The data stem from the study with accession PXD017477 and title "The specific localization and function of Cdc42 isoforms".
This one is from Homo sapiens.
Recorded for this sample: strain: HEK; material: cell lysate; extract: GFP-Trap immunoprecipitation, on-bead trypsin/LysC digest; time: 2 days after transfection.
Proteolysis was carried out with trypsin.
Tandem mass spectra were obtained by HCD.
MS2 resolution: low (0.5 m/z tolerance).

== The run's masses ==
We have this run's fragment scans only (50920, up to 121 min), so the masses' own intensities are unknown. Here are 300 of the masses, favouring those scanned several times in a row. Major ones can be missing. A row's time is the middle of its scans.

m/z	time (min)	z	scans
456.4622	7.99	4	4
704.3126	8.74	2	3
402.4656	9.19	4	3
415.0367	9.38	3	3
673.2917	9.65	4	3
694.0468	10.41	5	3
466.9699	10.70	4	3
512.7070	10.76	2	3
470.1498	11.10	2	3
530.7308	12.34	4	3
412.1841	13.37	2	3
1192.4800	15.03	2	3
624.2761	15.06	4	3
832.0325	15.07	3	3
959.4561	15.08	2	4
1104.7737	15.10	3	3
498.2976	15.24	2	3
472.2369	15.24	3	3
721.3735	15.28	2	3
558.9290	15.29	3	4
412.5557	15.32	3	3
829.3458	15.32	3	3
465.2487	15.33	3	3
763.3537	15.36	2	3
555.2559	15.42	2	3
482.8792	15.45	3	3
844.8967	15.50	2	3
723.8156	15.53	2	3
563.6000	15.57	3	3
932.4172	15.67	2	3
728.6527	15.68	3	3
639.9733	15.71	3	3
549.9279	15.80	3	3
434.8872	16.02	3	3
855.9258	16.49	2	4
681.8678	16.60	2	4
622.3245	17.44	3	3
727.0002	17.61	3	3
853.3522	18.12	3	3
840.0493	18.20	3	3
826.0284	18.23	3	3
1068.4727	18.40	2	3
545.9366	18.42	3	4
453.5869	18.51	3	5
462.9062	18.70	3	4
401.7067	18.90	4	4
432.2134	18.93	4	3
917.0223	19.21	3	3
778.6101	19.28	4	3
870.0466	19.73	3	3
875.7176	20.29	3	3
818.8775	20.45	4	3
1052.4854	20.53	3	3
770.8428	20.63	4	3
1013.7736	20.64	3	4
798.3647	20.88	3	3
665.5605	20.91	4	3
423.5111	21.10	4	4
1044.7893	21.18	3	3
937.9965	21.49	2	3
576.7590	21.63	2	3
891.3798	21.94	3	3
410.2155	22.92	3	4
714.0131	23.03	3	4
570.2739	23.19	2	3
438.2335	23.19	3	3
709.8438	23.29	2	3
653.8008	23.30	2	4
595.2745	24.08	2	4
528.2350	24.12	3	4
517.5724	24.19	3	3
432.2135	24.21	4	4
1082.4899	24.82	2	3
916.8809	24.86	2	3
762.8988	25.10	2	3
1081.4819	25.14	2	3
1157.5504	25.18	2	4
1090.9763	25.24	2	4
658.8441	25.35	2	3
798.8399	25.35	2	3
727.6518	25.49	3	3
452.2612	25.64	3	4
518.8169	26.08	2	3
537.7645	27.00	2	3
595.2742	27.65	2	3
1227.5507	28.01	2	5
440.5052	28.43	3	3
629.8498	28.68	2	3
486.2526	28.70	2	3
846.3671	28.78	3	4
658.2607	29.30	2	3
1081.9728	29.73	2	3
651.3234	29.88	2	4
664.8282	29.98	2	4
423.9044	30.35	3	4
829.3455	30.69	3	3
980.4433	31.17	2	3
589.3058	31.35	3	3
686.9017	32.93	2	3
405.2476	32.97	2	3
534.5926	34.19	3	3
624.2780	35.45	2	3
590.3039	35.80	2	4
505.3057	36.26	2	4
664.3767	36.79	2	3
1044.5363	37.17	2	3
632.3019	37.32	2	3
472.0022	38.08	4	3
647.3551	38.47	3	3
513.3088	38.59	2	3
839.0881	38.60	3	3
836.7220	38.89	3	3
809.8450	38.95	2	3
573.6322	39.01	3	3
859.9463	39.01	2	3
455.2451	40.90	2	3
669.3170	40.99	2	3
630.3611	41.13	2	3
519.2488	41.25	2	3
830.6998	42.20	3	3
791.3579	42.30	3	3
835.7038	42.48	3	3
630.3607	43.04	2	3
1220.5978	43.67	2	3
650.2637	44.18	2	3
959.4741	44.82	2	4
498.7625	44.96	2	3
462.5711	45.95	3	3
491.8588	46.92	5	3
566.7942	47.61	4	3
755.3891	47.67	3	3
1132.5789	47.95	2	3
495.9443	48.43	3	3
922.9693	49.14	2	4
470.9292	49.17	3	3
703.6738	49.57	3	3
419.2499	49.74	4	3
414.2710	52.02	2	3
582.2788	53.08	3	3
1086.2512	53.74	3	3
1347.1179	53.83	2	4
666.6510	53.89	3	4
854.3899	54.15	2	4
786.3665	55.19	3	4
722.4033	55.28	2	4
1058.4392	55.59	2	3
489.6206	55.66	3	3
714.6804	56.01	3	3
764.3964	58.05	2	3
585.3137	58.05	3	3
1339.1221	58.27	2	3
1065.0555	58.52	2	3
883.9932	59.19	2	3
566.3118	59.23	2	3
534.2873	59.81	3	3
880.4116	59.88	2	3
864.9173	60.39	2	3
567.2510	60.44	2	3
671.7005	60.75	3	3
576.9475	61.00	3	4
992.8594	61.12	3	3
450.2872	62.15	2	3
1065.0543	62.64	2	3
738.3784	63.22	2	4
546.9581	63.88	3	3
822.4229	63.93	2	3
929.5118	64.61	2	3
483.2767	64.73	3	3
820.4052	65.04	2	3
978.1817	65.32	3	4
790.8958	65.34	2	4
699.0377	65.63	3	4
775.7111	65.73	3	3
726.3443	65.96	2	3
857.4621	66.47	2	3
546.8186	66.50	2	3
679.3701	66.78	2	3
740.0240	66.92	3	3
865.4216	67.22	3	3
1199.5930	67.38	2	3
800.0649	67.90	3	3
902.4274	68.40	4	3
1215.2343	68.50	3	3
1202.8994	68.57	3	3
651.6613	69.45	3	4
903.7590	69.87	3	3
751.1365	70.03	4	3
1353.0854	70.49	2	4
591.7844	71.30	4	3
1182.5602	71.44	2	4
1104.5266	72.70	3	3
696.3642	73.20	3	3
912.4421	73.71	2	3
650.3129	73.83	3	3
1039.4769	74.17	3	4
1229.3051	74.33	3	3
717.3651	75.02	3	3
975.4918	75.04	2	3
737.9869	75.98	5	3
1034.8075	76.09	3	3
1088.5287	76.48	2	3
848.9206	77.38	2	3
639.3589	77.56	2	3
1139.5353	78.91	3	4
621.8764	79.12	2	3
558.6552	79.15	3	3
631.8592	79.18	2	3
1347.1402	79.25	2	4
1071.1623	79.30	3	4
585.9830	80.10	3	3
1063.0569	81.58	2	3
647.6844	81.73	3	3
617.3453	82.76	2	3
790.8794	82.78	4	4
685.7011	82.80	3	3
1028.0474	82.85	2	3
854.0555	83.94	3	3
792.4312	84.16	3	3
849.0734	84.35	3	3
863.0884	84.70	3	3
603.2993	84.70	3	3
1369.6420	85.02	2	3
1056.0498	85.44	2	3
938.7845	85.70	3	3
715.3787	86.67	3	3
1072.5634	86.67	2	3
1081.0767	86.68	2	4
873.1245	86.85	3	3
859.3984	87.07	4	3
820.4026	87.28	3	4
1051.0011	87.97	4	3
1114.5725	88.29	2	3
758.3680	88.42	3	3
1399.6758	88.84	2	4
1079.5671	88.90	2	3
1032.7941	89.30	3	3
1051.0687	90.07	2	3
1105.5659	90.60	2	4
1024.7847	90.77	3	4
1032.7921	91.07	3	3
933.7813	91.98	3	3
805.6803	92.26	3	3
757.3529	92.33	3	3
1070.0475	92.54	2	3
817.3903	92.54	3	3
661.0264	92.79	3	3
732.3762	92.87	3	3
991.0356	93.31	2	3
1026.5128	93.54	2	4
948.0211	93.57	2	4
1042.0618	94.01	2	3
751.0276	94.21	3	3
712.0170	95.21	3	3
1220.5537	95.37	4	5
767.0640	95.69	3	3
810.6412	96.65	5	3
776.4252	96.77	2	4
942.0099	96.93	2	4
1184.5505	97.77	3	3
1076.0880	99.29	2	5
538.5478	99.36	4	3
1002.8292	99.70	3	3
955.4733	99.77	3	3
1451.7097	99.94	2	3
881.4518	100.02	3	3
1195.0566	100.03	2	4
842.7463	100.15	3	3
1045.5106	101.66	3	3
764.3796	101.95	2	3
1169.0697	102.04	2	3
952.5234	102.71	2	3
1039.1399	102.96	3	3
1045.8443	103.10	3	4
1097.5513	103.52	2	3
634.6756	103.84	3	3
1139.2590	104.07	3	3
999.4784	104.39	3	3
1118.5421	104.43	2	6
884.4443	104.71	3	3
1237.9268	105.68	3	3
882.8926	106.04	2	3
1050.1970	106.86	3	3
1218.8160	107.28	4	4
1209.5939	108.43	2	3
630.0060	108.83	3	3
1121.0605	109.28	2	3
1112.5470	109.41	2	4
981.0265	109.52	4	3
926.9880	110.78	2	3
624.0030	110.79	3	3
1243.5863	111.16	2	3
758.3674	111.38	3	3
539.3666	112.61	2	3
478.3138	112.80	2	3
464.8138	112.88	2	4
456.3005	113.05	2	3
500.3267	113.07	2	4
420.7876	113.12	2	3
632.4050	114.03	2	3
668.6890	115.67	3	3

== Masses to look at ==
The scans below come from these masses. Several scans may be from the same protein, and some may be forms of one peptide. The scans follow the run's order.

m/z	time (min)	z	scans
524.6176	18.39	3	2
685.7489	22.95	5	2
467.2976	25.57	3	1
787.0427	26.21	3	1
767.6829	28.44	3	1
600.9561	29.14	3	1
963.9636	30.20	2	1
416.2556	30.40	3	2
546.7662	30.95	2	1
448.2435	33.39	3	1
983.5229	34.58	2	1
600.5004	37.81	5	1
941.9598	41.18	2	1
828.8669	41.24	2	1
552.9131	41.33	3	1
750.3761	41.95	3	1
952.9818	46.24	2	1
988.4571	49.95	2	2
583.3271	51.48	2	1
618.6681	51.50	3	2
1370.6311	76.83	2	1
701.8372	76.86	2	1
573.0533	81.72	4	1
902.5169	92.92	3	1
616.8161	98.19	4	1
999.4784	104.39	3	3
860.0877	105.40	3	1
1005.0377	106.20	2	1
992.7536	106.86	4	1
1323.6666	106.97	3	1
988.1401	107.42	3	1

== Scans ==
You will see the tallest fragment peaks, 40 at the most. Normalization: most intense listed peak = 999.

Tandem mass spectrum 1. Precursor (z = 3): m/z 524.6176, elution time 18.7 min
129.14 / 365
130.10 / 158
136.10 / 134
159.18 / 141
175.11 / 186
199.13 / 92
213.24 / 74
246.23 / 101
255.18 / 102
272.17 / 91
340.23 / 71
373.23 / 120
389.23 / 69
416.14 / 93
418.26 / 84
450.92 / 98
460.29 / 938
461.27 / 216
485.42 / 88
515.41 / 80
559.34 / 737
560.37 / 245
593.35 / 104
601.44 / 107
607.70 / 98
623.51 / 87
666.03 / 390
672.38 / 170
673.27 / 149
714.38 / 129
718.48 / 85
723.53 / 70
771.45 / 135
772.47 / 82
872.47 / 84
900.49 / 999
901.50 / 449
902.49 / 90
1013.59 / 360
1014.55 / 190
Best hit: LIRSEDGEIVSTPR
How sure: 99%
Other contenders: none in contention
Source protein: Nuclear pore complex protein Nup160 (NUP160, Q12769)
Peak annotations:
m/z 900.49: b8+
m/z 460.29: y4+
m/z 559.34: y5+
m/z 901.50: b8+ 13C
m/z 1013.59: b9+
m/z 560.37: y5+ 13C
m/z 461.27: y4+ 13C
m/z 1014.55: b9+ 13C
m/z 175.11: y1+
m/z 672.38: y6+
m/z 771.45: b7+
m/z 714.38: b6+
m/z 373.23: y3+
m/z 255.18: y2-NH3+
m/z 450.92: b8++
m/z 199.13: a2+
m/z 272.17: y2+
m/z 772.47: b7+ 13C

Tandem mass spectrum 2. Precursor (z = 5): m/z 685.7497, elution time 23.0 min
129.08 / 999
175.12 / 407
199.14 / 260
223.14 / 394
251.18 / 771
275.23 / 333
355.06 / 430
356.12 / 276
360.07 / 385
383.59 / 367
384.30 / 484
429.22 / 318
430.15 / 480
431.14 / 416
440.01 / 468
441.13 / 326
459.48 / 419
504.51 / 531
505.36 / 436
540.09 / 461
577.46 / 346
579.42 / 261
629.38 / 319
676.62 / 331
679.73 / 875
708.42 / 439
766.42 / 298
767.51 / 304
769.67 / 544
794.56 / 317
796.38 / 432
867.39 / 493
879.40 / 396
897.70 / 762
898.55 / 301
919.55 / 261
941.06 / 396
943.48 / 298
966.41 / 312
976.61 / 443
Best hit: HLHAFANSLKPEQASPSAHSHATSPLEEFKR
How sure: 90%
Other contenders: none in contention
Source protein: Sphingomyelin phosphodiesterase 4 (SMPD4, Q9NXE4)
Peak annotations:
m/z 251.18: b2+
m/z 897.70: y16++
m/z 769.67: y21+++
m/z 440.01: b8++
m/z 976.61: y18++
m/z 708.42: y5+
m/z 175.12: y1+
m/z 941.06: y17++
m/z 223.14: a2+
m/z 943.48: b27-H2O+++ or b18++
m/z 579.42: y4+

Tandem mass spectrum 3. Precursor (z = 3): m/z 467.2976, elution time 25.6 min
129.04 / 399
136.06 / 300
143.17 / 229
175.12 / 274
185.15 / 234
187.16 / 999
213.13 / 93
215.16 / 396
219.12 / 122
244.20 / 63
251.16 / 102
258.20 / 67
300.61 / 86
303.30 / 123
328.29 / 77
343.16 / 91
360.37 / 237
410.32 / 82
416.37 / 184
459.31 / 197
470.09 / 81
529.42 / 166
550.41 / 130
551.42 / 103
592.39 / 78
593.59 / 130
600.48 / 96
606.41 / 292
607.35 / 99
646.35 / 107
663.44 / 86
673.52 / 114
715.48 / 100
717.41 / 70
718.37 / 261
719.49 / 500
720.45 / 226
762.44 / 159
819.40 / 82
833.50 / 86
Best hit: WLSTLKKVGIVR
How sure: 90%
Other contenders: none in contention
Source protein: Gamma-butyrobetaine dioxygenase (BBOX1, O75936)
Peak annotations:
m/z 175.12: y1+

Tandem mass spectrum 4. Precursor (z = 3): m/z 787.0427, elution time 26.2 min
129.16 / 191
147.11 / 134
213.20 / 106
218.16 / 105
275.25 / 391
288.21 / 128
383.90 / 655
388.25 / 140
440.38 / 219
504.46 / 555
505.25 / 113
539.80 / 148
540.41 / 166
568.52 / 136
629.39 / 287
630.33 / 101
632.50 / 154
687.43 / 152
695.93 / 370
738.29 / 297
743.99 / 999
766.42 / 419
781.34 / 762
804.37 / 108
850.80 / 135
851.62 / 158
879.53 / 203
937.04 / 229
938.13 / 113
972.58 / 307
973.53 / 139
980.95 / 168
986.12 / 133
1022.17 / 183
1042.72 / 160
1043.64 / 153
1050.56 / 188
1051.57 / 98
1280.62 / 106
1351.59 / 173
Best hit: KDGSCGVSYVVQEPGDYEVSIK
How sure: 90%
Other contenders: none in contention
Source protein: Filamin-C (FLNC, Q14315)
Peak annotations:
m/z 781.34: prec-H2O+++
m/z 504.46: y9++
m/z 738.29: y6+
m/z 629.39: b7-H2O+
m/z 129.16: y1-H2O+
m/z 1050.56: b20++
m/z 388.25: b4+
m/z 147.11: y1+
m/z 288.21: y5++
m/z 804.37: y14-H2O++
m/z 630.33: b7-H2O+ 13C

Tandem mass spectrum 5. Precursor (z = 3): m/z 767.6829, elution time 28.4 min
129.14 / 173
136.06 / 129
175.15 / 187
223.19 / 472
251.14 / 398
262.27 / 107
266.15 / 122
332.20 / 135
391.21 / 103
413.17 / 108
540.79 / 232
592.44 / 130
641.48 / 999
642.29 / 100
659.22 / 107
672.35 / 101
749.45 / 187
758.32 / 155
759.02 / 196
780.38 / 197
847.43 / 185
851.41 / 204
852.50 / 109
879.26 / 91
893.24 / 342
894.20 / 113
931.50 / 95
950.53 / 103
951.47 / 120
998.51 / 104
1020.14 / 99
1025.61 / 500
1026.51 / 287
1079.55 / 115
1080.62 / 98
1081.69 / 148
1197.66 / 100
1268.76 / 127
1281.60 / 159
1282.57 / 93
Best hit: HILEDSCAELGESKEHMESR via the M+1 peak
How sure: 90%
Other contenders: none in contention
Source protein: Splicing regulator SDE2 (SDE2, Q6IQ49)
Peak annotations:
m/z 1025.61: y18++
m/z 223.19: a2+
m/z 251.14: b2+
m/z 851.41: b8-H2O+
m/z 780.38: b7-H2O+
m/z 175.15: y1+
m/z 852.50: b8-H2O+ 13C
m/z 262.27: y2+
m/z 659.22: y5+
m/z 998.51: b9+
m/z 391.21: y3+
m/z 1020.14: b18++

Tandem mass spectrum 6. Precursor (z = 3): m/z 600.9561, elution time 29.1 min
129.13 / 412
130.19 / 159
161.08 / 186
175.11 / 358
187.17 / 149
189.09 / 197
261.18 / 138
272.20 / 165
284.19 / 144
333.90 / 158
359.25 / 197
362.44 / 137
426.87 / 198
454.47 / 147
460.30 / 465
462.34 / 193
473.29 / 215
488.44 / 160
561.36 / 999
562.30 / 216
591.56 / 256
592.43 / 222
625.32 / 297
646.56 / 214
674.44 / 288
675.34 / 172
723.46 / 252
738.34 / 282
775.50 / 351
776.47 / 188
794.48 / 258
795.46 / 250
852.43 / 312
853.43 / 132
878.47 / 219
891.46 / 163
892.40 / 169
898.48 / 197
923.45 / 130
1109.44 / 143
Best hit: AAHTEDINACTLTTSPR
How sure: 90%
Other contenders: none in contention
Source protein: RAF proto-oncogene serine/threonine-protein kinase (RAF1, P04049)
Peak annotations:
m/z 561.36: y5+
m/z 460.30: y4+
m/z 175.11: y1+
m/z 775.50: y7+
m/z 852.43: b8+
m/z 625.32: b6+
m/z 674.44: y6+
m/z 738.34: b7+
m/z 878.47: y8+
m/z 562.30: y5+ 13C
m/z 646.56: y12++
m/z 426.87: b8++
m/z 359.25: y3+
m/z 462.34: b9++
m/z 776.47: y7+ 13C
m/z 272.20: y2+
m/z 853.43: b8+ 13C
m/z 923.45: b9+

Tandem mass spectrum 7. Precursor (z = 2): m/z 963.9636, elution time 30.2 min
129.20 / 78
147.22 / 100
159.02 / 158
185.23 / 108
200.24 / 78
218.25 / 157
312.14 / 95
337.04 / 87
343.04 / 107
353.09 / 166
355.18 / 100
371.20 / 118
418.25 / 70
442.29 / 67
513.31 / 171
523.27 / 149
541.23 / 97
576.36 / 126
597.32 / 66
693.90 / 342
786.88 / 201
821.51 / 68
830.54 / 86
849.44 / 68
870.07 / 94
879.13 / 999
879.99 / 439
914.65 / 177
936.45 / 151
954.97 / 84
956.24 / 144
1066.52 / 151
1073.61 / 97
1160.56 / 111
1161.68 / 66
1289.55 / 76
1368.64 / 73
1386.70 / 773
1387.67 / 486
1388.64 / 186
Best hit: VAPSWPESHSSADSASLAK
How sure: 99%
Other contenders: none in contention
Source protein: Lysine-specific demethylase 3B (KDM3B, Q7LBC6)
Peak annotations:
m/z 879.13: y17++
m/z 1386.70: y14+
m/z 1387.67: y14+ 13C
m/z 693.90: y14++
m/z 786.88: y15++
m/z 914.65: y18++
m/z 513.31: a5+
m/z 159.02: W immonium
m/z 218.25: y2+
m/z 936.45: y10+
m/z 523.27: b5-H2O+
m/z 576.36: y6+
m/z 1160.56: y12+
m/z 147.22: y1+
m/z 355.18: b4+
m/z 541.23: b5+
m/z 1073.61: y11+
m/z 870.07: y17-H2O++
m/z 830.54: y16++
m/z 954.97: prec-H2O++
m/z 200.24: y2-H2O+
m/z 129.20: y1-H2O+
m/z 1289.55: y13+
m/z 1368.64: y14-H2O+
m/z 418.25: y4+
m/z 821.51: y16-H2O++
m/z 849.44: y9+
m/z 1161.68: y12+ 13C

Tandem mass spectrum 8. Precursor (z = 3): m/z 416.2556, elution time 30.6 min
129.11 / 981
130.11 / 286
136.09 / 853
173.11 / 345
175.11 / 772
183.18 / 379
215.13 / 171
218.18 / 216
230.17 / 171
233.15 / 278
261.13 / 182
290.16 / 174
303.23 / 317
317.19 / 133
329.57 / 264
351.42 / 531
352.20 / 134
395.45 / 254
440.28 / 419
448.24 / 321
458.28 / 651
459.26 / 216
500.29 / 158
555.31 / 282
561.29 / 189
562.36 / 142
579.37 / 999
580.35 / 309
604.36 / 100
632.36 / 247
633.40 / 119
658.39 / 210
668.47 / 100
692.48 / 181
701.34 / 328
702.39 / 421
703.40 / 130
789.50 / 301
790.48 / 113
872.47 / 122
Best hit: (+42.01)-STKVPIYLKR
How sure: 99%
Other contenders: none in contention
Source protein: Cdc42 effector protein 2 (CDC42EP2, O14613)
Peak annotations:
m/z 579.37: y4+
m/z 136.09: Y immonium
m/z 175.11: y1+
m/z 458.28: b4+
m/z 440.28: b4-H2O+
m/z 303.23: y2+
m/z 580.35: y4+ 13C
m/z 789.50: y6+
m/z 555.31: b5+
m/z 395.45: y6++
m/z 459.26: b4+ 13C
m/z 561.29: y4-H2O+
m/z 692.48: y5+
m/z 290.16: y4++
m/z 790.48: y6+ 13C
m/z 668.47: b6+

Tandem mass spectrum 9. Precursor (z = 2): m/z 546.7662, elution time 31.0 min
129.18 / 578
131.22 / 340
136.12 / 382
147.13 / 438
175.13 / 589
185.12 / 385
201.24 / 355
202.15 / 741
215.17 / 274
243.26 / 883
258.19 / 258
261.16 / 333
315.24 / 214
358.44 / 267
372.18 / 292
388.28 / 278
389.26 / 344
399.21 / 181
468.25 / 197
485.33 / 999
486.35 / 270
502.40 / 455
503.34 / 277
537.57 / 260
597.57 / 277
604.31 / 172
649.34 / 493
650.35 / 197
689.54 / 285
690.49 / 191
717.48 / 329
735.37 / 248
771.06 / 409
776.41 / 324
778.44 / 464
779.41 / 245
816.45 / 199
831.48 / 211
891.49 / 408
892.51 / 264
Best hit: SNLEMEIEK
How sure: 95%
Other contenders: none in contention
Source protein: CD2-associated protein (CD2AP, Q9Y5K6)
Peak annotations:
m/z 202.15: b2+
m/z 129.18: y1-H2O+
m/z 649.34: y5+
m/z 778.44: y6+
m/z 147.13: y1+
m/z 891.49: y7+
m/z 185.12: b2-NH3+
m/z 389.26: y3+
m/z 372.18: y3-NH3+
m/z 892.51: y7+ 13C
m/z 258.19: y2-H2O+
m/z 779.41: y6+ 13C
m/z 315.24: b3+
m/z 650.35: y5+ 13C

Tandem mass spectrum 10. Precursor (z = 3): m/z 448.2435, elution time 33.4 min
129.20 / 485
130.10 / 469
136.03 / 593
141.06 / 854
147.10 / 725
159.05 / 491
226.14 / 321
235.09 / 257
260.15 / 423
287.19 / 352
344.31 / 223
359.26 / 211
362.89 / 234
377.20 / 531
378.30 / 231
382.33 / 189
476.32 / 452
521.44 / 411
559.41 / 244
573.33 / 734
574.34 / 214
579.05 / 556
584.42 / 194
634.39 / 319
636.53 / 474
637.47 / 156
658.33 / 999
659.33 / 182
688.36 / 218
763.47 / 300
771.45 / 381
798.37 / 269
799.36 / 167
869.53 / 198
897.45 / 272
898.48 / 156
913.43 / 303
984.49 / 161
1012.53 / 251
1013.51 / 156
Best hit: no peptide assigned

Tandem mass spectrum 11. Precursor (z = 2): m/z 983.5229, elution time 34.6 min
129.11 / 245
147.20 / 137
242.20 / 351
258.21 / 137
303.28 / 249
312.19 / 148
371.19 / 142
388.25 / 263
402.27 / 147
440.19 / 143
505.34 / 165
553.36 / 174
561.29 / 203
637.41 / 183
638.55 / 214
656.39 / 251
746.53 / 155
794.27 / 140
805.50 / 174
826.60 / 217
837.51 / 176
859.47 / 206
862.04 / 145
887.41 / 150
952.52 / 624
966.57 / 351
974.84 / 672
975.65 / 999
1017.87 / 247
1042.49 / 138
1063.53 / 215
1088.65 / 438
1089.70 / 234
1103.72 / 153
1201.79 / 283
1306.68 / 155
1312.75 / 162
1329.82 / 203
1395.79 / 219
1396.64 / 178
Best hit: WQQGHQLAIVNRFPGSK
How sure: 99%
Other contenders: none in contention
Source protein: Mitochondrial ribonuclease P catalytic subunit (PRORP, O15091)
Peak annotations:
m/z 974.84: prec-H2O++
m/z 1088.65: y10+
m/z 1201.79: y11+
m/z 388.25: y4+
m/z 656.39: y12-H2O++
m/z 129.11: y1-H2O+
m/z 1089.70: y10+ 13C
m/z 826.60: y15++
m/z 638.55: b11++
m/z 1329.82: y12+
m/z 637.41: b5+
m/z 805.50: y7+
m/z 1312.75: y12-NH3+
m/z 371.19: y4-NH3+
m/z 147.20: y1+

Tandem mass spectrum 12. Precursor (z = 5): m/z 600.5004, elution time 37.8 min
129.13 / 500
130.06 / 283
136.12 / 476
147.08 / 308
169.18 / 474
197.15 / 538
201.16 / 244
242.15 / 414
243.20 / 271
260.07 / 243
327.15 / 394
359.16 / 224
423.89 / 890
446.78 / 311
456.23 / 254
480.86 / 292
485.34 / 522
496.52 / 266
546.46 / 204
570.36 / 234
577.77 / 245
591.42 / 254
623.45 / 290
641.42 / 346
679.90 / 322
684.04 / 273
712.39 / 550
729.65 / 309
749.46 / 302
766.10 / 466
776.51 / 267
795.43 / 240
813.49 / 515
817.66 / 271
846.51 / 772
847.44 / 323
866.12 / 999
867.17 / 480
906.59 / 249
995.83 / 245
Best hit: AANRDLATPVMQPCTALDSHKELNTSSK
How sure: 90%
Other contenders: none in contention
Source protein: Gamma-taxilin (TXLNG, Q9NUQ3)
Peak annotations:
m/z 866.12: y16++
m/z 712.39: b7+
m/z 813.49: b8+
m/z 129.13: y1-H2O+ or b3++
m/z 766.10: y14++
m/z 641.42: b6+
m/z 679.90: y12++
m/z 729.65: y20+++
m/z 147.08: y1+
m/z 623.45: b6-H2O+ or y11++
m/z 817.66: y15++
m/z 776.51: b15-H2O++
m/z 456.23: b9++
m/z 906.59: y8+
m/z 577.77: y16+++
m/z 995.83: y18++
m/z 795.43: b8-H2O+

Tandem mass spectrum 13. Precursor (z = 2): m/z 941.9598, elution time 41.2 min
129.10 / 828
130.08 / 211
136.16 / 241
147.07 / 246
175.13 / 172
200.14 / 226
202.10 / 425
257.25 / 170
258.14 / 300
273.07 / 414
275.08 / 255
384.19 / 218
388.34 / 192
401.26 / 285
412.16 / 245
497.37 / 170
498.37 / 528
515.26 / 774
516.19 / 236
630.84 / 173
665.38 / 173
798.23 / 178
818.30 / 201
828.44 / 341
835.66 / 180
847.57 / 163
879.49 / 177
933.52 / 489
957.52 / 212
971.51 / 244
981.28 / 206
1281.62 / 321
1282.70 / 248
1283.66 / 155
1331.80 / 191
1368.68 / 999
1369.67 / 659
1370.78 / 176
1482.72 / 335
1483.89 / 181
Best hit: NSAKNPWQEYNYLQK
How sure: 99%
Other contenders: none in contention
Source protein: Conserved oligomeric Golgi complex subunit 7 (COG7, P83436)
Peak annotations:
m/z 1368.68: y10+
m/z 129.10: y1-H2O+
m/z 515.26: b5+
m/z 1369.67: y10+ 13C
m/z 202.10: b2+
m/z 273.07: b3+
m/z 828.44: y6+
m/z 1482.72: y11+
m/z 258.14: y2-NH3+
m/z 401.26: b4+
m/z 275.08: y2+
m/z 147.07: y1+
m/z 136.16: Y immonium
m/z 516.19: b5+ 13C
m/z 384.19: b4-NH3+
m/z 957.52: y7+
m/z 388.34: y3+
m/z 1483.89: y11+ 13C
m/z 665.38: y5+
m/z 497.37: b5-H2O+
m/z 257.25: y2-H2O+

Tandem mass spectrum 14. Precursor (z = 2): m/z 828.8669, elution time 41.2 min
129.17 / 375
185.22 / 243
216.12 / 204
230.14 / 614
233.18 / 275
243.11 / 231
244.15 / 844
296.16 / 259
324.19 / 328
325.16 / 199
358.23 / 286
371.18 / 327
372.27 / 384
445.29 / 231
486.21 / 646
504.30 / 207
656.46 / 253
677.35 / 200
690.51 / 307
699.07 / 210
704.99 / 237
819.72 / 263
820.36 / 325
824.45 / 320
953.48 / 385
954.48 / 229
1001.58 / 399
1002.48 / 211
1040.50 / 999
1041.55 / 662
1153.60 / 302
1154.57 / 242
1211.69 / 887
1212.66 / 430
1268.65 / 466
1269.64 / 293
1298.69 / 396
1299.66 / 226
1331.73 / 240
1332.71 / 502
Best hit: EMQDLSEFCSDKPK
How sure: 90%
Other contenders: none in contention
Source protein: PAT complex subunit CCDC47 (CCDC47, Q96A33)
Peak annotations:
m/z 1040.50: y9+
m/z 244.15: y2+
m/z 1041.55: y9+ 13C
m/z 486.21: b4-H2O+
m/z 1268.65: y11+
m/z 953.48: y8+
m/z 372.27: y3+
m/z 129.17: y1-H2O+
m/z 371.18: b3-H2O+
m/z 820.36: prec-H2O++
m/z 824.45: y7+
m/z 1153.60: y10+
m/z 1269.64: y11+ 13C
m/z 233.18: a2+
m/z 1154.57: y10+ 13C
m/z 243.11: b2-H2O+
m/z 954.48: y8+ 13C
m/z 699.07: y12++
m/z 504.30: b4+
m/z 677.35: y6+

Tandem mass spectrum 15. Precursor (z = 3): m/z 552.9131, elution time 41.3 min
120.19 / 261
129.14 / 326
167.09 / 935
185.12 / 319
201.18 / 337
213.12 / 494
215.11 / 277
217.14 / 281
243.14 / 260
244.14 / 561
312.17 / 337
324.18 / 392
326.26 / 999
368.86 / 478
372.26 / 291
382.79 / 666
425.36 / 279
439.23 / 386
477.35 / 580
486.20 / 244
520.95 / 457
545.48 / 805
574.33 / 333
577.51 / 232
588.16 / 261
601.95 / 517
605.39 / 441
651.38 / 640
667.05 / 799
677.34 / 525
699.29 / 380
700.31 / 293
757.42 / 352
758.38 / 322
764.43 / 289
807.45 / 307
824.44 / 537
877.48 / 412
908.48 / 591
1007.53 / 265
Same neutral mass as scan 14, in a different charge state and at about the same time. Shared peaks include that scan's y2+, y3+, y6+, y7+ and y12++.
Best hit: EMQDLSEFCSDKPK
How sure: 90%
Other contenders: none in contention
Source protein: PAT complex subunit CCDC47 (CCDC47, Q96A33)
Peak annotations:
m/z 477.35: y8++
m/z 244.14: y2+
m/z 824.44: y7+
m/z 677.34: y6+
m/z 520.95: y9++
m/z 699.29: y12++
m/z 574.33: y5+
m/z 129.14: y1-H2O+
m/z 372.26: y3+
m/z 764.43: y13++
m/z 120.19: F immonium
m/z 243.14: b2-H2O+
m/z 486.20: b4-H2O+
m/z 577.51: y10++

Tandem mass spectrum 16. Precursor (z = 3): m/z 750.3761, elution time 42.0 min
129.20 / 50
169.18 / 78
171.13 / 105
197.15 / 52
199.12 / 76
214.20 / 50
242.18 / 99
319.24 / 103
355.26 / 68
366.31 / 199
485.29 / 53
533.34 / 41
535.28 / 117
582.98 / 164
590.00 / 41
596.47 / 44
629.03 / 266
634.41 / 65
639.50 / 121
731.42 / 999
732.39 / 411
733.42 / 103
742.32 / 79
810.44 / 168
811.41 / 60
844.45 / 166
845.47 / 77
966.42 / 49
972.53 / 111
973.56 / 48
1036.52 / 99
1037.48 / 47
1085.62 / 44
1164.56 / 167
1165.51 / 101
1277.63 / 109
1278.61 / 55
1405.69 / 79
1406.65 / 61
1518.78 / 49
Best hit: VVNTDHGSPEQLQIPVTDSGR
How sure: 99%
Other contenders: none in contention
Source protein: Splicing regulator SDE2 (SDE2, Q6IQ49)
Peak annotations:
m/z 731.42: y7+
m/z 732.39: y7+ 13C
m/z 366.31: y7++
m/z 810.44: b8+
m/z 1164.56: b11+
m/z 844.45: y8+
m/z 582.98: b11++
m/z 639.50: b12++
m/z 535.28: y5+
m/z 972.53: y9+
m/z 1277.63: b12+
m/z 171.13: a2+
m/z 319.24: y3+
m/z 1165.51: b11+ 13C
m/z 1036.52: b10+
m/z 1405.69: b13+
m/z 845.47: y8+ 13C
m/z 199.12: b2+
m/z 634.41: y6+
m/z 1406.65: b13+ 13C
m/z 811.41: b8+ 13C
m/z 1278.61: b12+ 13C
m/z 214.20: y2-H2O+
m/z 1518.78: b14+
m/z 973.56: y9+ 13C
m/z 1037.48: b10+ 13C
m/z 1085.62: y10+

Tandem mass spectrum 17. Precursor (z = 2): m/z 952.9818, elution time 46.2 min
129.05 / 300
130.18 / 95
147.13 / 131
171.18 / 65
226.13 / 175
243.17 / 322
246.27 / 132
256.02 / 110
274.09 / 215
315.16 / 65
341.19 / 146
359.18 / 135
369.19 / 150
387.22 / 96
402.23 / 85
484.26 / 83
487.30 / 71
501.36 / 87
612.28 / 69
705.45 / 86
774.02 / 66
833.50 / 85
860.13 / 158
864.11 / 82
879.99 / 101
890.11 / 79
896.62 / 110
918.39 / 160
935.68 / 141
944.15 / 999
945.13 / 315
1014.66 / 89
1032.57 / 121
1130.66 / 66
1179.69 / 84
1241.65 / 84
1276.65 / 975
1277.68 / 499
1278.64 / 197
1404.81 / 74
Best hit: ADSINKPFAQQCQDLVK
How sure: 90%
Other contenders: none in contention
Source protein: Sphingomyelin phosphodiesterase 4 (SMPD4, Q9NXE4)
Peak annotations:
m/z 944.15: prec-H2O++
m/z 1276.65: y11+
m/z 1277.68: y11+ 13C
m/z 129.05: y1-H2O+
m/z 274.09: b3+
m/z 860.13: y15++
m/z 369.19: b4-H2O+
m/z 341.19: y3-H2O+
m/z 359.18: y3+ or a4+
m/z 246.27: y2+
m/z 147.13: y1+
m/z 1032.57: y9+
m/z 256.02: b3-H2O+
m/z 879.99: b16++
m/z 387.22: b4+
m/z 501.36: b5+
m/z 705.45: y6+
m/z 833.50: y7+
m/z 1179.69: y10+
m/z 484.26: b5-NH3+
m/z 1404.81: y12+
m/z 612.28: b6-NH3+
m/z 774.02: b14++

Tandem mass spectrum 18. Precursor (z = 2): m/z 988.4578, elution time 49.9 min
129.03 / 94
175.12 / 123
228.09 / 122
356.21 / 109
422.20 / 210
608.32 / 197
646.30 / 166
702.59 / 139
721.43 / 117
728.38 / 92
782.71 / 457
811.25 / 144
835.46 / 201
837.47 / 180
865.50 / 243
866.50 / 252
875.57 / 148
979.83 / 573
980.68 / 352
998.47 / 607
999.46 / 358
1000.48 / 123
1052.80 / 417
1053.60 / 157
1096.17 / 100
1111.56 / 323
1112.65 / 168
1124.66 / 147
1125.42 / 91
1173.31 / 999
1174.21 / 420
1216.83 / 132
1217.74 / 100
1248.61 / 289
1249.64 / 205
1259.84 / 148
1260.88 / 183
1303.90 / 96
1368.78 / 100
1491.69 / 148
Best hit: LNQENEHIYNLWCSGR
How sure: 90%
Other contenders: none in contention
Source protein: PAT complex subunit CCDC47 (CCDC47, Q96A33)
Peak annotations:
m/z 998.47: y8+
m/z 979.83: prec-H2O++
m/z 999.46: y8+ 13C
m/z 1111.56: y9+
m/z 1248.61: y10+
m/z 865.50: b7+
m/z 422.20: y4+
m/z 1249.64: y10+ 13C
m/z 835.46: y7+
m/z 608.32: y5+
m/z 837.47: a7+
m/z 1112.65: y9+ 13C
m/z 1491.69: y12+
m/z 175.12: y1+
m/z 228.09: b2+
m/z 721.43: y6+
m/z 356.21: b3+
m/z 1368.78: b11+
m/z 728.38: b6+

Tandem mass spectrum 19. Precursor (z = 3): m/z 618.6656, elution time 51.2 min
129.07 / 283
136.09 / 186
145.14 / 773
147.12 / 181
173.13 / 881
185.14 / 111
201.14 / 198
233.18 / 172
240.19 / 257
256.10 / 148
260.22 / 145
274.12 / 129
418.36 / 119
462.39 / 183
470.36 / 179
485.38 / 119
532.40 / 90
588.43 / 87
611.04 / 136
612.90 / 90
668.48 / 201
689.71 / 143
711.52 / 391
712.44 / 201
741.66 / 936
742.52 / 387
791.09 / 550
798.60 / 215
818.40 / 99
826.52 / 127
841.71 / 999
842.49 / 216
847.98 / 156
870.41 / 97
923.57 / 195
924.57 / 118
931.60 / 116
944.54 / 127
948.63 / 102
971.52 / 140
Best hit: TATVCGRELPDGPSPLLK
How sure: 90%
Other contenders: none in contention
Source protein: Cdc42 effector protein 2 (CDC42EP2, O14613)
Peak annotations:
m/z 841.71: y16++
m/z 741.66: y14++ or b15++
m/z 173.13: b2+
m/z 145.14: a2+
m/z 791.09: y15++
m/z 711.52: y7+
m/z 712.44: y7+ 13C
m/z 923.57: y9+
m/z 462.39: y9++
m/z 147.12: y1+
m/z 470.36: y4+
m/z 256.10: b3-H2O+
m/z 260.22: y2+
m/z 274.12: b3+
m/z 826.52: y8+
m/z 924.57: y9+ 13C
m/z 931.60: b9+
m/z 818.40: b8+
m/z 612.90: prec-H2O+++

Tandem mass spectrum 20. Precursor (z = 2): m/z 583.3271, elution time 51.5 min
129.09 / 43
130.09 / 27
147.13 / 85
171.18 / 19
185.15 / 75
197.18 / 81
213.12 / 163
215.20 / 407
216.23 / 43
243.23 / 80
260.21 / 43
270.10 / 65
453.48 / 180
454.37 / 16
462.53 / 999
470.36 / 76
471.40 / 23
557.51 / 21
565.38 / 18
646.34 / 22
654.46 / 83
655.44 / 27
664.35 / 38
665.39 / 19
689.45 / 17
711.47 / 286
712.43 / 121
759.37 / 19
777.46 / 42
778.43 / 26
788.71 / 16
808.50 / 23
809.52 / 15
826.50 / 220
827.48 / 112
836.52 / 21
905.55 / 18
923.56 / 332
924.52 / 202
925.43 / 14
Relative to scan 19, the neutral mass is about 688.34 Da lighter. Shared peaks include scan 19's y1+, y2+, y4+, y7+, y8+, y9+ and y9++.
Best hit: ELPDGPSPLLK
How sure: 99%
Other contenders: none in contention
Source protein: Cdc42 effector protein 2 (CDC42EP2, O14613)
Peak annotations:
m/z 462.53: y9++
m/z 215.20: a2+
m/z 923.56: y9+
m/z 711.47: y7+
m/z 826.50: y8+
m/z 924.52: y9+ 13C
m/z 453.48: y9-H2O++ or y4-NH3+
m/z 712.43: y7+ 13C
m/z 827.48: y8+ 13C
m/z 147.13: y1+
m/z 654.46: y6+
m/z 243.23: b2+ or y2-NH3+
m/z 470.36: y4+
m/z 129.09: y1-H2O+
m/z 260.21: y2+
m/z 655.44: y6+ 13C
m/z 808.50: y8-H2O+
m/z 471.40: y4+ 13C
m/z 557.51: y5+
m/z 905.55: y9-H2O+

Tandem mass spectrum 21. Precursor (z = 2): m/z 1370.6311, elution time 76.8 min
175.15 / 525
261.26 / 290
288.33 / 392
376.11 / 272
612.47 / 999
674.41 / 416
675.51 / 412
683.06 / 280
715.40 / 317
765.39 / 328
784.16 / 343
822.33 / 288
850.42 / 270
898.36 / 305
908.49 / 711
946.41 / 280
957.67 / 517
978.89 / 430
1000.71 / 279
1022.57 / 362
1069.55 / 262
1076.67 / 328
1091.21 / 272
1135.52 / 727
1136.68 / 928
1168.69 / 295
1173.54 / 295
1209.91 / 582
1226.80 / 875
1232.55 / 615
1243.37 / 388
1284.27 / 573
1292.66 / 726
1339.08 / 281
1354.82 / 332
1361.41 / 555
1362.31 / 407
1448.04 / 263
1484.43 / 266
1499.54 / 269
Best hit: EMDYETEVEMEKGFNPAQPLNIR
How sure: 99%
Other contenders: none in contention
Source protein: Nuclear pore complex protein Nup160 (NUP160, Q12769)
Peak annotations:
m/z 612.47: y5+
m/z 1226.80: y11+
m/z 908.49: y8+
m/z 1361.41: prec-H2O++
m/z 175.15: y1+
m/z 288.33: y2+
m/z 1022.57: y9+
m/z 1354.82: y12+
m/z 898.36: b7+
m/z 261.26: b2+
m/z 376.11: b3+

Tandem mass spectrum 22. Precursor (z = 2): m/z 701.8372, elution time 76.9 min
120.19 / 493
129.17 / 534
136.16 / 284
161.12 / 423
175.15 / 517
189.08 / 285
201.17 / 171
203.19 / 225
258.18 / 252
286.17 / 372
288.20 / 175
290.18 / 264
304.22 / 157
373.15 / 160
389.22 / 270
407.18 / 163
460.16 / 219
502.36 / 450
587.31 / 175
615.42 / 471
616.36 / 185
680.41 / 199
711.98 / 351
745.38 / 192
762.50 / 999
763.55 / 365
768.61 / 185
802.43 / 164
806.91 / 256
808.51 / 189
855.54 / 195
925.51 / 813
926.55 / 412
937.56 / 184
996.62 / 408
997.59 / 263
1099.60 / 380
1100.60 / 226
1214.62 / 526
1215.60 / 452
Best hit: TSDCAYFILVDR
How sure: 90%
Other contenders: none in contention
Source protein: Sphingomyelin phosphodiesterase 4 (SMPD4, Q9NXE4)
Peak annotations:
m/z 762.50: y6+
m/z 925.51: y7+
m/z 1214.62: y10+
m/z 175.15: y1+
m/z 120.19: F immonium
m/z 615.42: y5+
m/z 1215.60: y10+ 13C
m/z 502.36: y4+
m/z 161.12: a2+
m/z 926.55: y7+ 13C
m/z 996.62: y8+
m/z 1099.60: y9+
m/z 286.17: b3-H2O+
m/z 763.55: y6+ 13C
m/z 189.08: b2+
m/z 136.16: Y immonium
m/z 389.22: y3+
m/z 290.18: y2+
m/z 997.59: y8+ 13C
m/z 1100.60: y9+ 13C
m/z 460.16: b5-H2O+
m/z 745.38: y6-NH3+
m/z 616.36: y5+ 13C
m/z 407.18: b4+
m/z 304.22: b3+

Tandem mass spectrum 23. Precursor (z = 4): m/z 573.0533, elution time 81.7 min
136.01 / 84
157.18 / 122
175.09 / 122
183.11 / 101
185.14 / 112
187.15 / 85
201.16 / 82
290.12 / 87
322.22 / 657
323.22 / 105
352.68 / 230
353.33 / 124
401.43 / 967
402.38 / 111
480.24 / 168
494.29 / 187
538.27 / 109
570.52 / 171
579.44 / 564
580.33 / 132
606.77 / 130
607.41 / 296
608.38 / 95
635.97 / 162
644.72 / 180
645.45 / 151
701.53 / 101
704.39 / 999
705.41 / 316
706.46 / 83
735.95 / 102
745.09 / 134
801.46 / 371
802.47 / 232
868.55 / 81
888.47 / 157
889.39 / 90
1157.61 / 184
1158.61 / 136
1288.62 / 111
Best hit: EKLRDLLSSDMISPPLGDFR
How sure: 99%
Other contenders: none in contention
Source protein: Cdc42 effector protein 2 (CDC42EP2, O14613)
Peak annotations:
m/z 704.39: y6+
m/z 401.43: y7++
m/z 322.22: y2+
m/z 579.44: b10++
m/z 801.46: y7+
m/z 705.41: y6+ 13C
m/z 607.41: y5+
m/z 802.47: y7+ 13C
m/z 352.68: y6++
m/z 494.29: y4+
m/z 1157.61: b10+
m/z 644.72: b11++
m/z 570.52: b10-H2O++
m/z 635.97: b11-H2O++
m/z 888.47: y8+
m/z 1158.61: b10+ 13C
m/z 745.09: b13++
m/z 157.18: y1-H2O+
m/z 175.09: y1+
m/z 1288.62: b11+
m/z 735.95: b13-H2O++
m/z 701.53: b12++
m/z 608.38: y5+ 13C
m/z 889.39: y8+ 13C
m/z 868.55: b7+

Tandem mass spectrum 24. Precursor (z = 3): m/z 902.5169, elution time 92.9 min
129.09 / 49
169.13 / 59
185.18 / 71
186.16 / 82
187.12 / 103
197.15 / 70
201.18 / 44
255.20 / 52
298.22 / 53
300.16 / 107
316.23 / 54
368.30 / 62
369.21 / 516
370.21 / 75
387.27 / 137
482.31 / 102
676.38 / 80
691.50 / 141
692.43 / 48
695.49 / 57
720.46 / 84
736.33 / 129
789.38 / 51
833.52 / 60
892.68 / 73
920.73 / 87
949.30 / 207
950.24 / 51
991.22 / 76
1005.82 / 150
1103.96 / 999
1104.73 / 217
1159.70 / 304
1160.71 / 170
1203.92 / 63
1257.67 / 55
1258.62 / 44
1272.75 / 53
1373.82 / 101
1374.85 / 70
Best hit: NAISLPVIGGPQ(+0.98)ALTLPTAQAPPKPPR
How sure: 65%
Other contenders: N(+0.98)AISLPVIGGPQALTLPTAQAPPKPPR (prob. 20%)
The peaks do not settle the modification site.
Source protein: Cdc42 effector protein 2 (CDC42EP2, O14613)
Peak annotations (best match):
m/z 1103.96: y22++
m/z 369.21: y3+
m/z 1159.70: y11+
m/z 949.30: y19++
m/z 1005.82: y20++
m/z 691.50: y6+
m/z 482.31: b5-NH3+
m/z 1373.82: y13+
m/z 186.16: b2+
m/z 370.21: y3+ 13C
m/z 892.68: y17++
m/z 185.18: y3++
m/z 1374.85: y13+ 13C
m/z 368.30: b4-H2O+
m/z 169.13: b2-NH3+
m/z 695.49: b7+
m/z 1272.75: y12+
m/z 255.20: y2-NH3+
m/z 692.43: y6+ 13C

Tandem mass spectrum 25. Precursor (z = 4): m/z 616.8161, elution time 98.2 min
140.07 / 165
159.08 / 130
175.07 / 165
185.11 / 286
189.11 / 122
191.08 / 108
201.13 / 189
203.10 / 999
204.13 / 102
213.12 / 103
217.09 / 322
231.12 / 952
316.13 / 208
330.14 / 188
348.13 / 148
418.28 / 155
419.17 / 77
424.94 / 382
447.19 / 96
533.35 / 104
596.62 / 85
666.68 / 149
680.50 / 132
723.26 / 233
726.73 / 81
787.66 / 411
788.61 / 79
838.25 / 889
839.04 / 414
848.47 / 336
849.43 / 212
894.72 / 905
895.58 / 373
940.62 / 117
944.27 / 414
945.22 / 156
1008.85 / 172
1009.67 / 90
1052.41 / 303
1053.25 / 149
Best hit: TEMSEVLTEILRVDPAFDKDR
How sure: 99%
Other contenders: none in contention
Source protein: Mitochondrial import inner membrane translocase subunit TIM44 (TIMM44, O43615)
Peak annotations:
m/z 203.10: a2+
m/z 231.12: b2+
m/z 894.72: y15++
m/z 838.25: y14++
m/z 944.27: y16++
m/z 787.66: y13++
m/z 424.94: y7++
m/z 848.47: y7+
m/z 1052.41: y18++
m/z 723.26: y12++
m/z 849.43: y7+ 13C
m/z 1008.85: y17++
m/z 175.07: y1+
m/z 418.28: y3+
m/z 666.68: y11++
m/z 680.50: y5+
m/z 533.35: y4+
m/z 213.12: b2-H2O+

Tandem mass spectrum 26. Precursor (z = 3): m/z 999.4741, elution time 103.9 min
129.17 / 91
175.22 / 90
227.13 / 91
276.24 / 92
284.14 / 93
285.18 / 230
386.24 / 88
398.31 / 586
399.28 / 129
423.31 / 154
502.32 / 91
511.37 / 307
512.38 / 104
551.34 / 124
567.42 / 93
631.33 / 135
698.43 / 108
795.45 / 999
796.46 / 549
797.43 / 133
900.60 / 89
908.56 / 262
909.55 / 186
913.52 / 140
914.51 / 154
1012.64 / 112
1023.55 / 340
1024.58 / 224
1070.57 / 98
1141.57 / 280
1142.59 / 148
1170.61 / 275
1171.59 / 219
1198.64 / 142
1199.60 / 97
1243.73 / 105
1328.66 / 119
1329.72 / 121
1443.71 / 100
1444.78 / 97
Best hit: FHLLPGTM(+15.99)VEGPEEDGTFDLPFQFTR
How sure: 98%
Other contenders: none in contention
Source protein: Cdc42 effector protein 2 (CDC42EP2, O14613)
Peak annotations:
m/z 795.45: y6+
m/z 398.31: b3+
m/z 796.46: y6+ 13C
m/z 1023.55: y8+
m/z 511.37: b4+
m/z 1141.57: b10+
m/z 1170.61: y9+
m/z 908.56: y7+
m/z 285.18: b2+
m/z 1024.58: y8+ 13C
m/z 1171.59: y9+ 13C
m/z 909.55: y7+ 13C
m/z 423.31: y3+
m/z 1142.59: b10+ 13C
m/z 1198.64: b11+
m/z 913.52: b8+
m/z 399.28: b3+ 13C
m/z 551.34: y4+
m/z 1329.72: y11+ 13C
m/z 1328.66: y11+
m/z 1012.64: b9+
m/z 698.43: y5+
m/z 1243.73: y22++
m/z 512.38: b4+ 13C
m/z 1443.71: y12+
m/z 1199.60: b11+ 13C
m/z 1444.78: y12+ 13C
m/z 276.24: y2+
m/z 175.22: y1+

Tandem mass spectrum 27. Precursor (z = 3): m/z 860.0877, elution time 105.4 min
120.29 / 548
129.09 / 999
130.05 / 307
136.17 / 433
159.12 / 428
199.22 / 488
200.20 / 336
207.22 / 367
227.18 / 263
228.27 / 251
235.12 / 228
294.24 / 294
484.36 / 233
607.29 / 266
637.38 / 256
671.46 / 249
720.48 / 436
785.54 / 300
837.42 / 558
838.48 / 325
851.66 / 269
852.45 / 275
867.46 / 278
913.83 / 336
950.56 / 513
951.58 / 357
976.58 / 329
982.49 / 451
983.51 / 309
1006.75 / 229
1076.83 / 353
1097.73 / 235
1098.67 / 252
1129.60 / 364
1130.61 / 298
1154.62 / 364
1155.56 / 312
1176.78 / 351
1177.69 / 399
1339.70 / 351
Best hit: LLKETEDGHESPLFDFIESCLR
How sure: 90%
Other contenders: none in contention
Source protein: Coatomer subunit gamma-2 (COPG2, Q9UBF2)
Peak annotations:
m/z 120.29: F immonium
m/z 199.22: a2+
m/z 982.49: y8+
m/z 720.48: y6+
m/z 1129.60: y9+
m/z 1176.78: y20++
m/z 1339.70: y11+
m/z 983.51: y8+ 13C
m/z 1130.61: y9+ 13C
m/z 867.46: y7+
m/z 607.29: y5+
m/z 227.18: b2+
m/z 484.36: b4+

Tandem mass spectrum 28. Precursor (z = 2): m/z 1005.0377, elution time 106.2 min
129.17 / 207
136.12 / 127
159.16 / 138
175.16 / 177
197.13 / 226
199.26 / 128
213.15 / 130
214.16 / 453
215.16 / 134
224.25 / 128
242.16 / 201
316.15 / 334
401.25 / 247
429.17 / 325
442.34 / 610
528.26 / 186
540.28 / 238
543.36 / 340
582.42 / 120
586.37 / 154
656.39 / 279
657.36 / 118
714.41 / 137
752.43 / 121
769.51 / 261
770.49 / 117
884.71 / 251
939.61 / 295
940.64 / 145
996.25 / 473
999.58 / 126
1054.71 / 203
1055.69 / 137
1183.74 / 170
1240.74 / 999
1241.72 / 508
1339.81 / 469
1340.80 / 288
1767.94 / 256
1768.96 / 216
Best hit: QLPDCIVGEDGLILTPLGR
How sure: 90%
Other contenders: none in contention
Source protein: Sphingomyelin phosphodiesterase 4 (SMPD4, Q9NXE4)
Peak annotations:
m/z 1240.74: y12+
m/z 442.34: y4+
m/z 1241.72: y12+ 13C
m/z 996.25: prec-H2O++
m/z 1339.81: y13+
m/z 214.16: a2+
m/z 543.36: y5+
m/z 939.61: y9+
m/z 1340.80: y13+ 13C
m/z 656.39: y6+
m/z 769.51: y7+ or b7+
m/z 1767.94: y17+
m/z 884.71: y17++
m/z 540.28: b5-NH3+
m/z 1768.96: y17+ 13C
m/z 1054.71: y10+
m/z 242.16: b2+
m/z 528.26: y10++
m/z 175.16: y1+
m/z 1183.74: y11+
m/z 940.64: y9+ 13C
m/z 1055.69: y10+ 13C
m/z 224.25: b2-H2O+
m/z 752.43: b7-NH3+
m/z 657.36: y6+ 13C

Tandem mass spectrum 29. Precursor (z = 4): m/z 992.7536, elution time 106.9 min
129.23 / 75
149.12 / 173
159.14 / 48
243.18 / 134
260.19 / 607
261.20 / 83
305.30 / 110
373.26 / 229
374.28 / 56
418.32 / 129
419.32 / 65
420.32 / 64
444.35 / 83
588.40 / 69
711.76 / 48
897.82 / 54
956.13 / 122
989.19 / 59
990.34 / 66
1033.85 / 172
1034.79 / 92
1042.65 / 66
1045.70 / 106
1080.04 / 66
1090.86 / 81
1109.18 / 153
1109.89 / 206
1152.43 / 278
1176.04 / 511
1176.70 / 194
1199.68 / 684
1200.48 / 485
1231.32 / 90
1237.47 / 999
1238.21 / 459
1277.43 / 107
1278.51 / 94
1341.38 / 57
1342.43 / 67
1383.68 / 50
Best hit: MQLAAESLQEADKWSTLSADIEETFKTQDIAVISAK
How sure: 90%
Other contenders: none in contention
Source protein: Conserved oligomeric Golgi complex subunit 7 (COG7, P83436)
Peak annotations:
m/z 1237.47: y34+++
m/z 1199.68: y33+++
m/z 260.19: b2+
m/z 1176.04: y32+++
m/z 373.26: b3+
m/z 1033.85: y19++
m/z 1109.18: y30+++
m/z 243.18: b2-NH3+
m/z 418.32: y4+
m/z 305.30: y3+
m/z 1277.43: y23++
m/z 1045.70: y10+
m/z 444.35: b4+
m/z 129.23: y1-H2O+
m/z 588.40: y6+
m/z 990.34: y18++
m/z 1042.65: y28+++
m/z 1341.38: y24++
m/z 374.28: b3+ 13C
m/z 159.14: W immonium
m/z 711.76: y13++

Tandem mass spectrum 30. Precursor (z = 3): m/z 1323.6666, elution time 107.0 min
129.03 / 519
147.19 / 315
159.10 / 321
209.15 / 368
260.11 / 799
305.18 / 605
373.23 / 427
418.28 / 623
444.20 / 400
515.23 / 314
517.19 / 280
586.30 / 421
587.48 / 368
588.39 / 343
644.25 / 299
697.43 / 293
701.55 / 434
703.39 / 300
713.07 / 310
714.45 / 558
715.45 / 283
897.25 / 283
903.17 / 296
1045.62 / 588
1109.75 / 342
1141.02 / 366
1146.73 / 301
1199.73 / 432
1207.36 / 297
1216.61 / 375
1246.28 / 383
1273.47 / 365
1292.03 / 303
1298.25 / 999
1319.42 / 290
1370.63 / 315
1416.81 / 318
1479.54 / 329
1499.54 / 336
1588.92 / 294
Best hit: MQLAAESLQEADKWSTLSADIEETFKTQDIAVISAK via the M+1 peak
How sure: 85%
Other contenders: none in contention
Source protein: Conserved oligomeric Golgi complex subunit 7 (COG7, P83436)
Peak annotations:
m/z 260.11: b2+
m/z 418.28: y4+
m/z 305.18: y3+
m/z 1045.62: y10+
m/z 129.03: y1-H2O+
m/z 701.55: y7+
m/z 373.23: b3+
m/z 444.20: b4+
m/z 1141.02: y21++
m/z 588.39: y6+
m/z 159.10: W immonium
m/z 147.19: y1+
m/z 515.23: b5+
m/z 644.25: b6+
m/z 897.25: y16++
m/z 517.19: y5+

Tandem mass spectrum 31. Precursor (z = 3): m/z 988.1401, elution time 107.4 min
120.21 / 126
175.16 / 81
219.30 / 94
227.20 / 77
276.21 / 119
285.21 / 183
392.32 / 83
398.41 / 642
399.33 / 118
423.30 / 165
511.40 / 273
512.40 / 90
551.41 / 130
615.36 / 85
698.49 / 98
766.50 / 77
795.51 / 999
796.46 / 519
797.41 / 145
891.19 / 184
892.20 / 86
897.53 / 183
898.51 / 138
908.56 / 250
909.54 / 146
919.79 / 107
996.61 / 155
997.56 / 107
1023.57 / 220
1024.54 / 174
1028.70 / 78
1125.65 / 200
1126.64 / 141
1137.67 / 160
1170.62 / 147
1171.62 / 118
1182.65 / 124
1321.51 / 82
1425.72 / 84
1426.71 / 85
Best hit: FHLLPGTMVEGPEED(-18.01)GTFDLPFQFTR
How sure: 45%
Other contenders: FHLLPGTMVEGPEEDGT(-18.01)FDLPFQFTR (prob. 20%); FHLLPGTMVEGPE(-18.01)EDGTFDLPFQFTR (prob. 10%); FHLLPGTMVEGPEE(-18.01)DGTFDLPFQFTR (prob. 10%)
The peaks do not settle the modification site.
Source protein: Cdc42 effector protein 2 (CDC42EP2, O14613)
Peak annotations (best match):
m/z 795.51: y6+
m/z 398.41: b3+ or y6++
m/z 796.46: y6+ 13C
m/z 511.40: b4+
m/z 908.56: y7+
m/z 1023.57: y8+
m/z 1125.65: b10+
m/z 891.19: y15++
m/z 897.53: b8+
m/z 285.21: b2+
m/z 1024.54: y8+ 13C
m/z 423.30: y3+
m/z 996.61: b9+
m/z 1170.62: y9+
m/z 909.54: y7+ 13C
m/z 1126.64: b10+ 13C
m/z 551.41: y4+
m/z 120.21: F immonium
m/z 1182.65: b11+
m/z 276.21: y2+
m/z 1171.62: y9+ 13C
m/z 919.79: y16++
m/z 997.56: b9+ 13C
m/z 698.49: y5+
m/z 512.40: b4+ 13C
m/z 1426.71: y12+ 13C
m/z 1425.72: y12+
m/z 175.16: y1+
m/z 766.50: b7+

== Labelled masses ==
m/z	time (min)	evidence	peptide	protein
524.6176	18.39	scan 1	LIRSEDGEIVSTPR	NUP160
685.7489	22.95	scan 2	HLHAFANSLKPEQASPSAHSHATSPLEEFKR	SMPD4
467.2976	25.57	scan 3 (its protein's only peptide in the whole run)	WLSTLKKVGIVR	BBOX1 (rests on one peptide)
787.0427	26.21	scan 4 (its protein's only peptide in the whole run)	KDGSCGVSYVVQEPGDYEVSIK	FLNC (rests on one peptide)
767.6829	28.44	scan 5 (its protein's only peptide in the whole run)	HILEDSCAELGESKEHMESR via the M+1 peak	SDE2 (rests on one peptide)
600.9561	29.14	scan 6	AAHTEDINACTLTTSPR	RAF1
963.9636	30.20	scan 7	VAPSWPESHSSADSASLAK	KDM3B
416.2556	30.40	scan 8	(+42.01)-STKVPIYLKR	CDC42EP2
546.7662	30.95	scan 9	SNLEMEIEK	CD2AP
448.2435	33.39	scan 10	unassigned	-
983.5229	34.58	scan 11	WQQGHQLAIVNRFPGSK	PRORP
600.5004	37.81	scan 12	AANRDLATPVMQPCTALDSHKELNTSSK	TXLNG
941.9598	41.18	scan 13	NSAKNPWQEYNYLQK	COG7
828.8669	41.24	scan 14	EMQDLSEFCSDKPK	CCDC47
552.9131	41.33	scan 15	EMQDLSEFCSDKPK	CCDC47
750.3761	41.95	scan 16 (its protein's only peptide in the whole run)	VVNTDHGSPEQLQIPVTDSGR	SDE2 (rests on one peptide)
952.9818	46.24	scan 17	ADSINKPFAQQCQDLVK	SMPD4
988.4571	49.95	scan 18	LNQENEHIYNLWCSGR	CCDC47
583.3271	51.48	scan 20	ELPDGPSPLLK	CDC42EP2
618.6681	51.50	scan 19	TATVCGRELPDGPSPLLK	CDC42EP2
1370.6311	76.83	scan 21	EMDYETEVEMEKGFNPAQPLNIR	NUP160
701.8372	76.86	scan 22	TSDCAYFILVDR	SMPD4
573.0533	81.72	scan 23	EKLRDLLSSDMISPPLGDFR	CDC42EP2
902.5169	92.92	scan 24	NAISLPVIGGPQ(+0.98)ALTLPTAQAPPKPPR (site uncertain)	CDC42EP2
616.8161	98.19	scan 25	TEMSEVLTEILRVDPAFDKDR	TIMM44
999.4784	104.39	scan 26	FHLLPGTM(+15.99)VEGPEEDGTFDLPFQFTR	CDC42EP2
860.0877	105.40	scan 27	LLKETEDGHESPLFDFIESCLR	COPG2
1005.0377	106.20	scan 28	QLPDCIVGEDGLILTPLGR	SMPD4
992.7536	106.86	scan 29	MQLAAESLQEADKWSTLSADIEETFKTQDIAVISAK	COG7
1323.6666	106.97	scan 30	MQLAAESLQEADKWSTLSADIEETFKTQDIAVISAK via the M+1 peak	COG7
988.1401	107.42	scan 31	FHLLPGTMVEGPEED(-18.01)GTFDLPFQFTR (site uncertain)	CDC42EP2

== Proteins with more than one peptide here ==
- Scans 1 and 21: 2 peptides of Nuclear pore complex protein Nup160 (NUP160, Q12769). These scans cover residues 678-700 and 946-959 of its 1436 residues.
- Scans 2, 17, 22 and 28: 4 peptides of Sphingomyelin phosphodiesterase 4 (SMPD4, Q9NXE4). These scans cover residues 57-73, 218-229, 375-405 and 694-712 of its 866 residues.
- Scans 5 and 16: 2 peptides of Splicing regulator SDE2 (SDE2, Q6IQ49). These scans cover residues 271-311 of its 451 residues.
- Scans 8, 19, 20, 23, 24, 26 and 31: 6 peptides of Cdc42 effector protein 2 (CDC42EP2, O14613). These scans cover residues 2-11, 19-38 and 62-132 of its 210 residues.
- Scans 13, 29 and 30: 2 peptides of Conserved oligomeric Golgi complex subunit 7 (COG7, P83436). These scans cover residues 118-153 and 523-537 of its 770 residues.
- Scans 14, 15 and 18: 2 peptides of PAT complex subunit CCDC47 (CCDC47, Q96A33). These scans cover residues 197-212 and 275-288 of its 483 residues.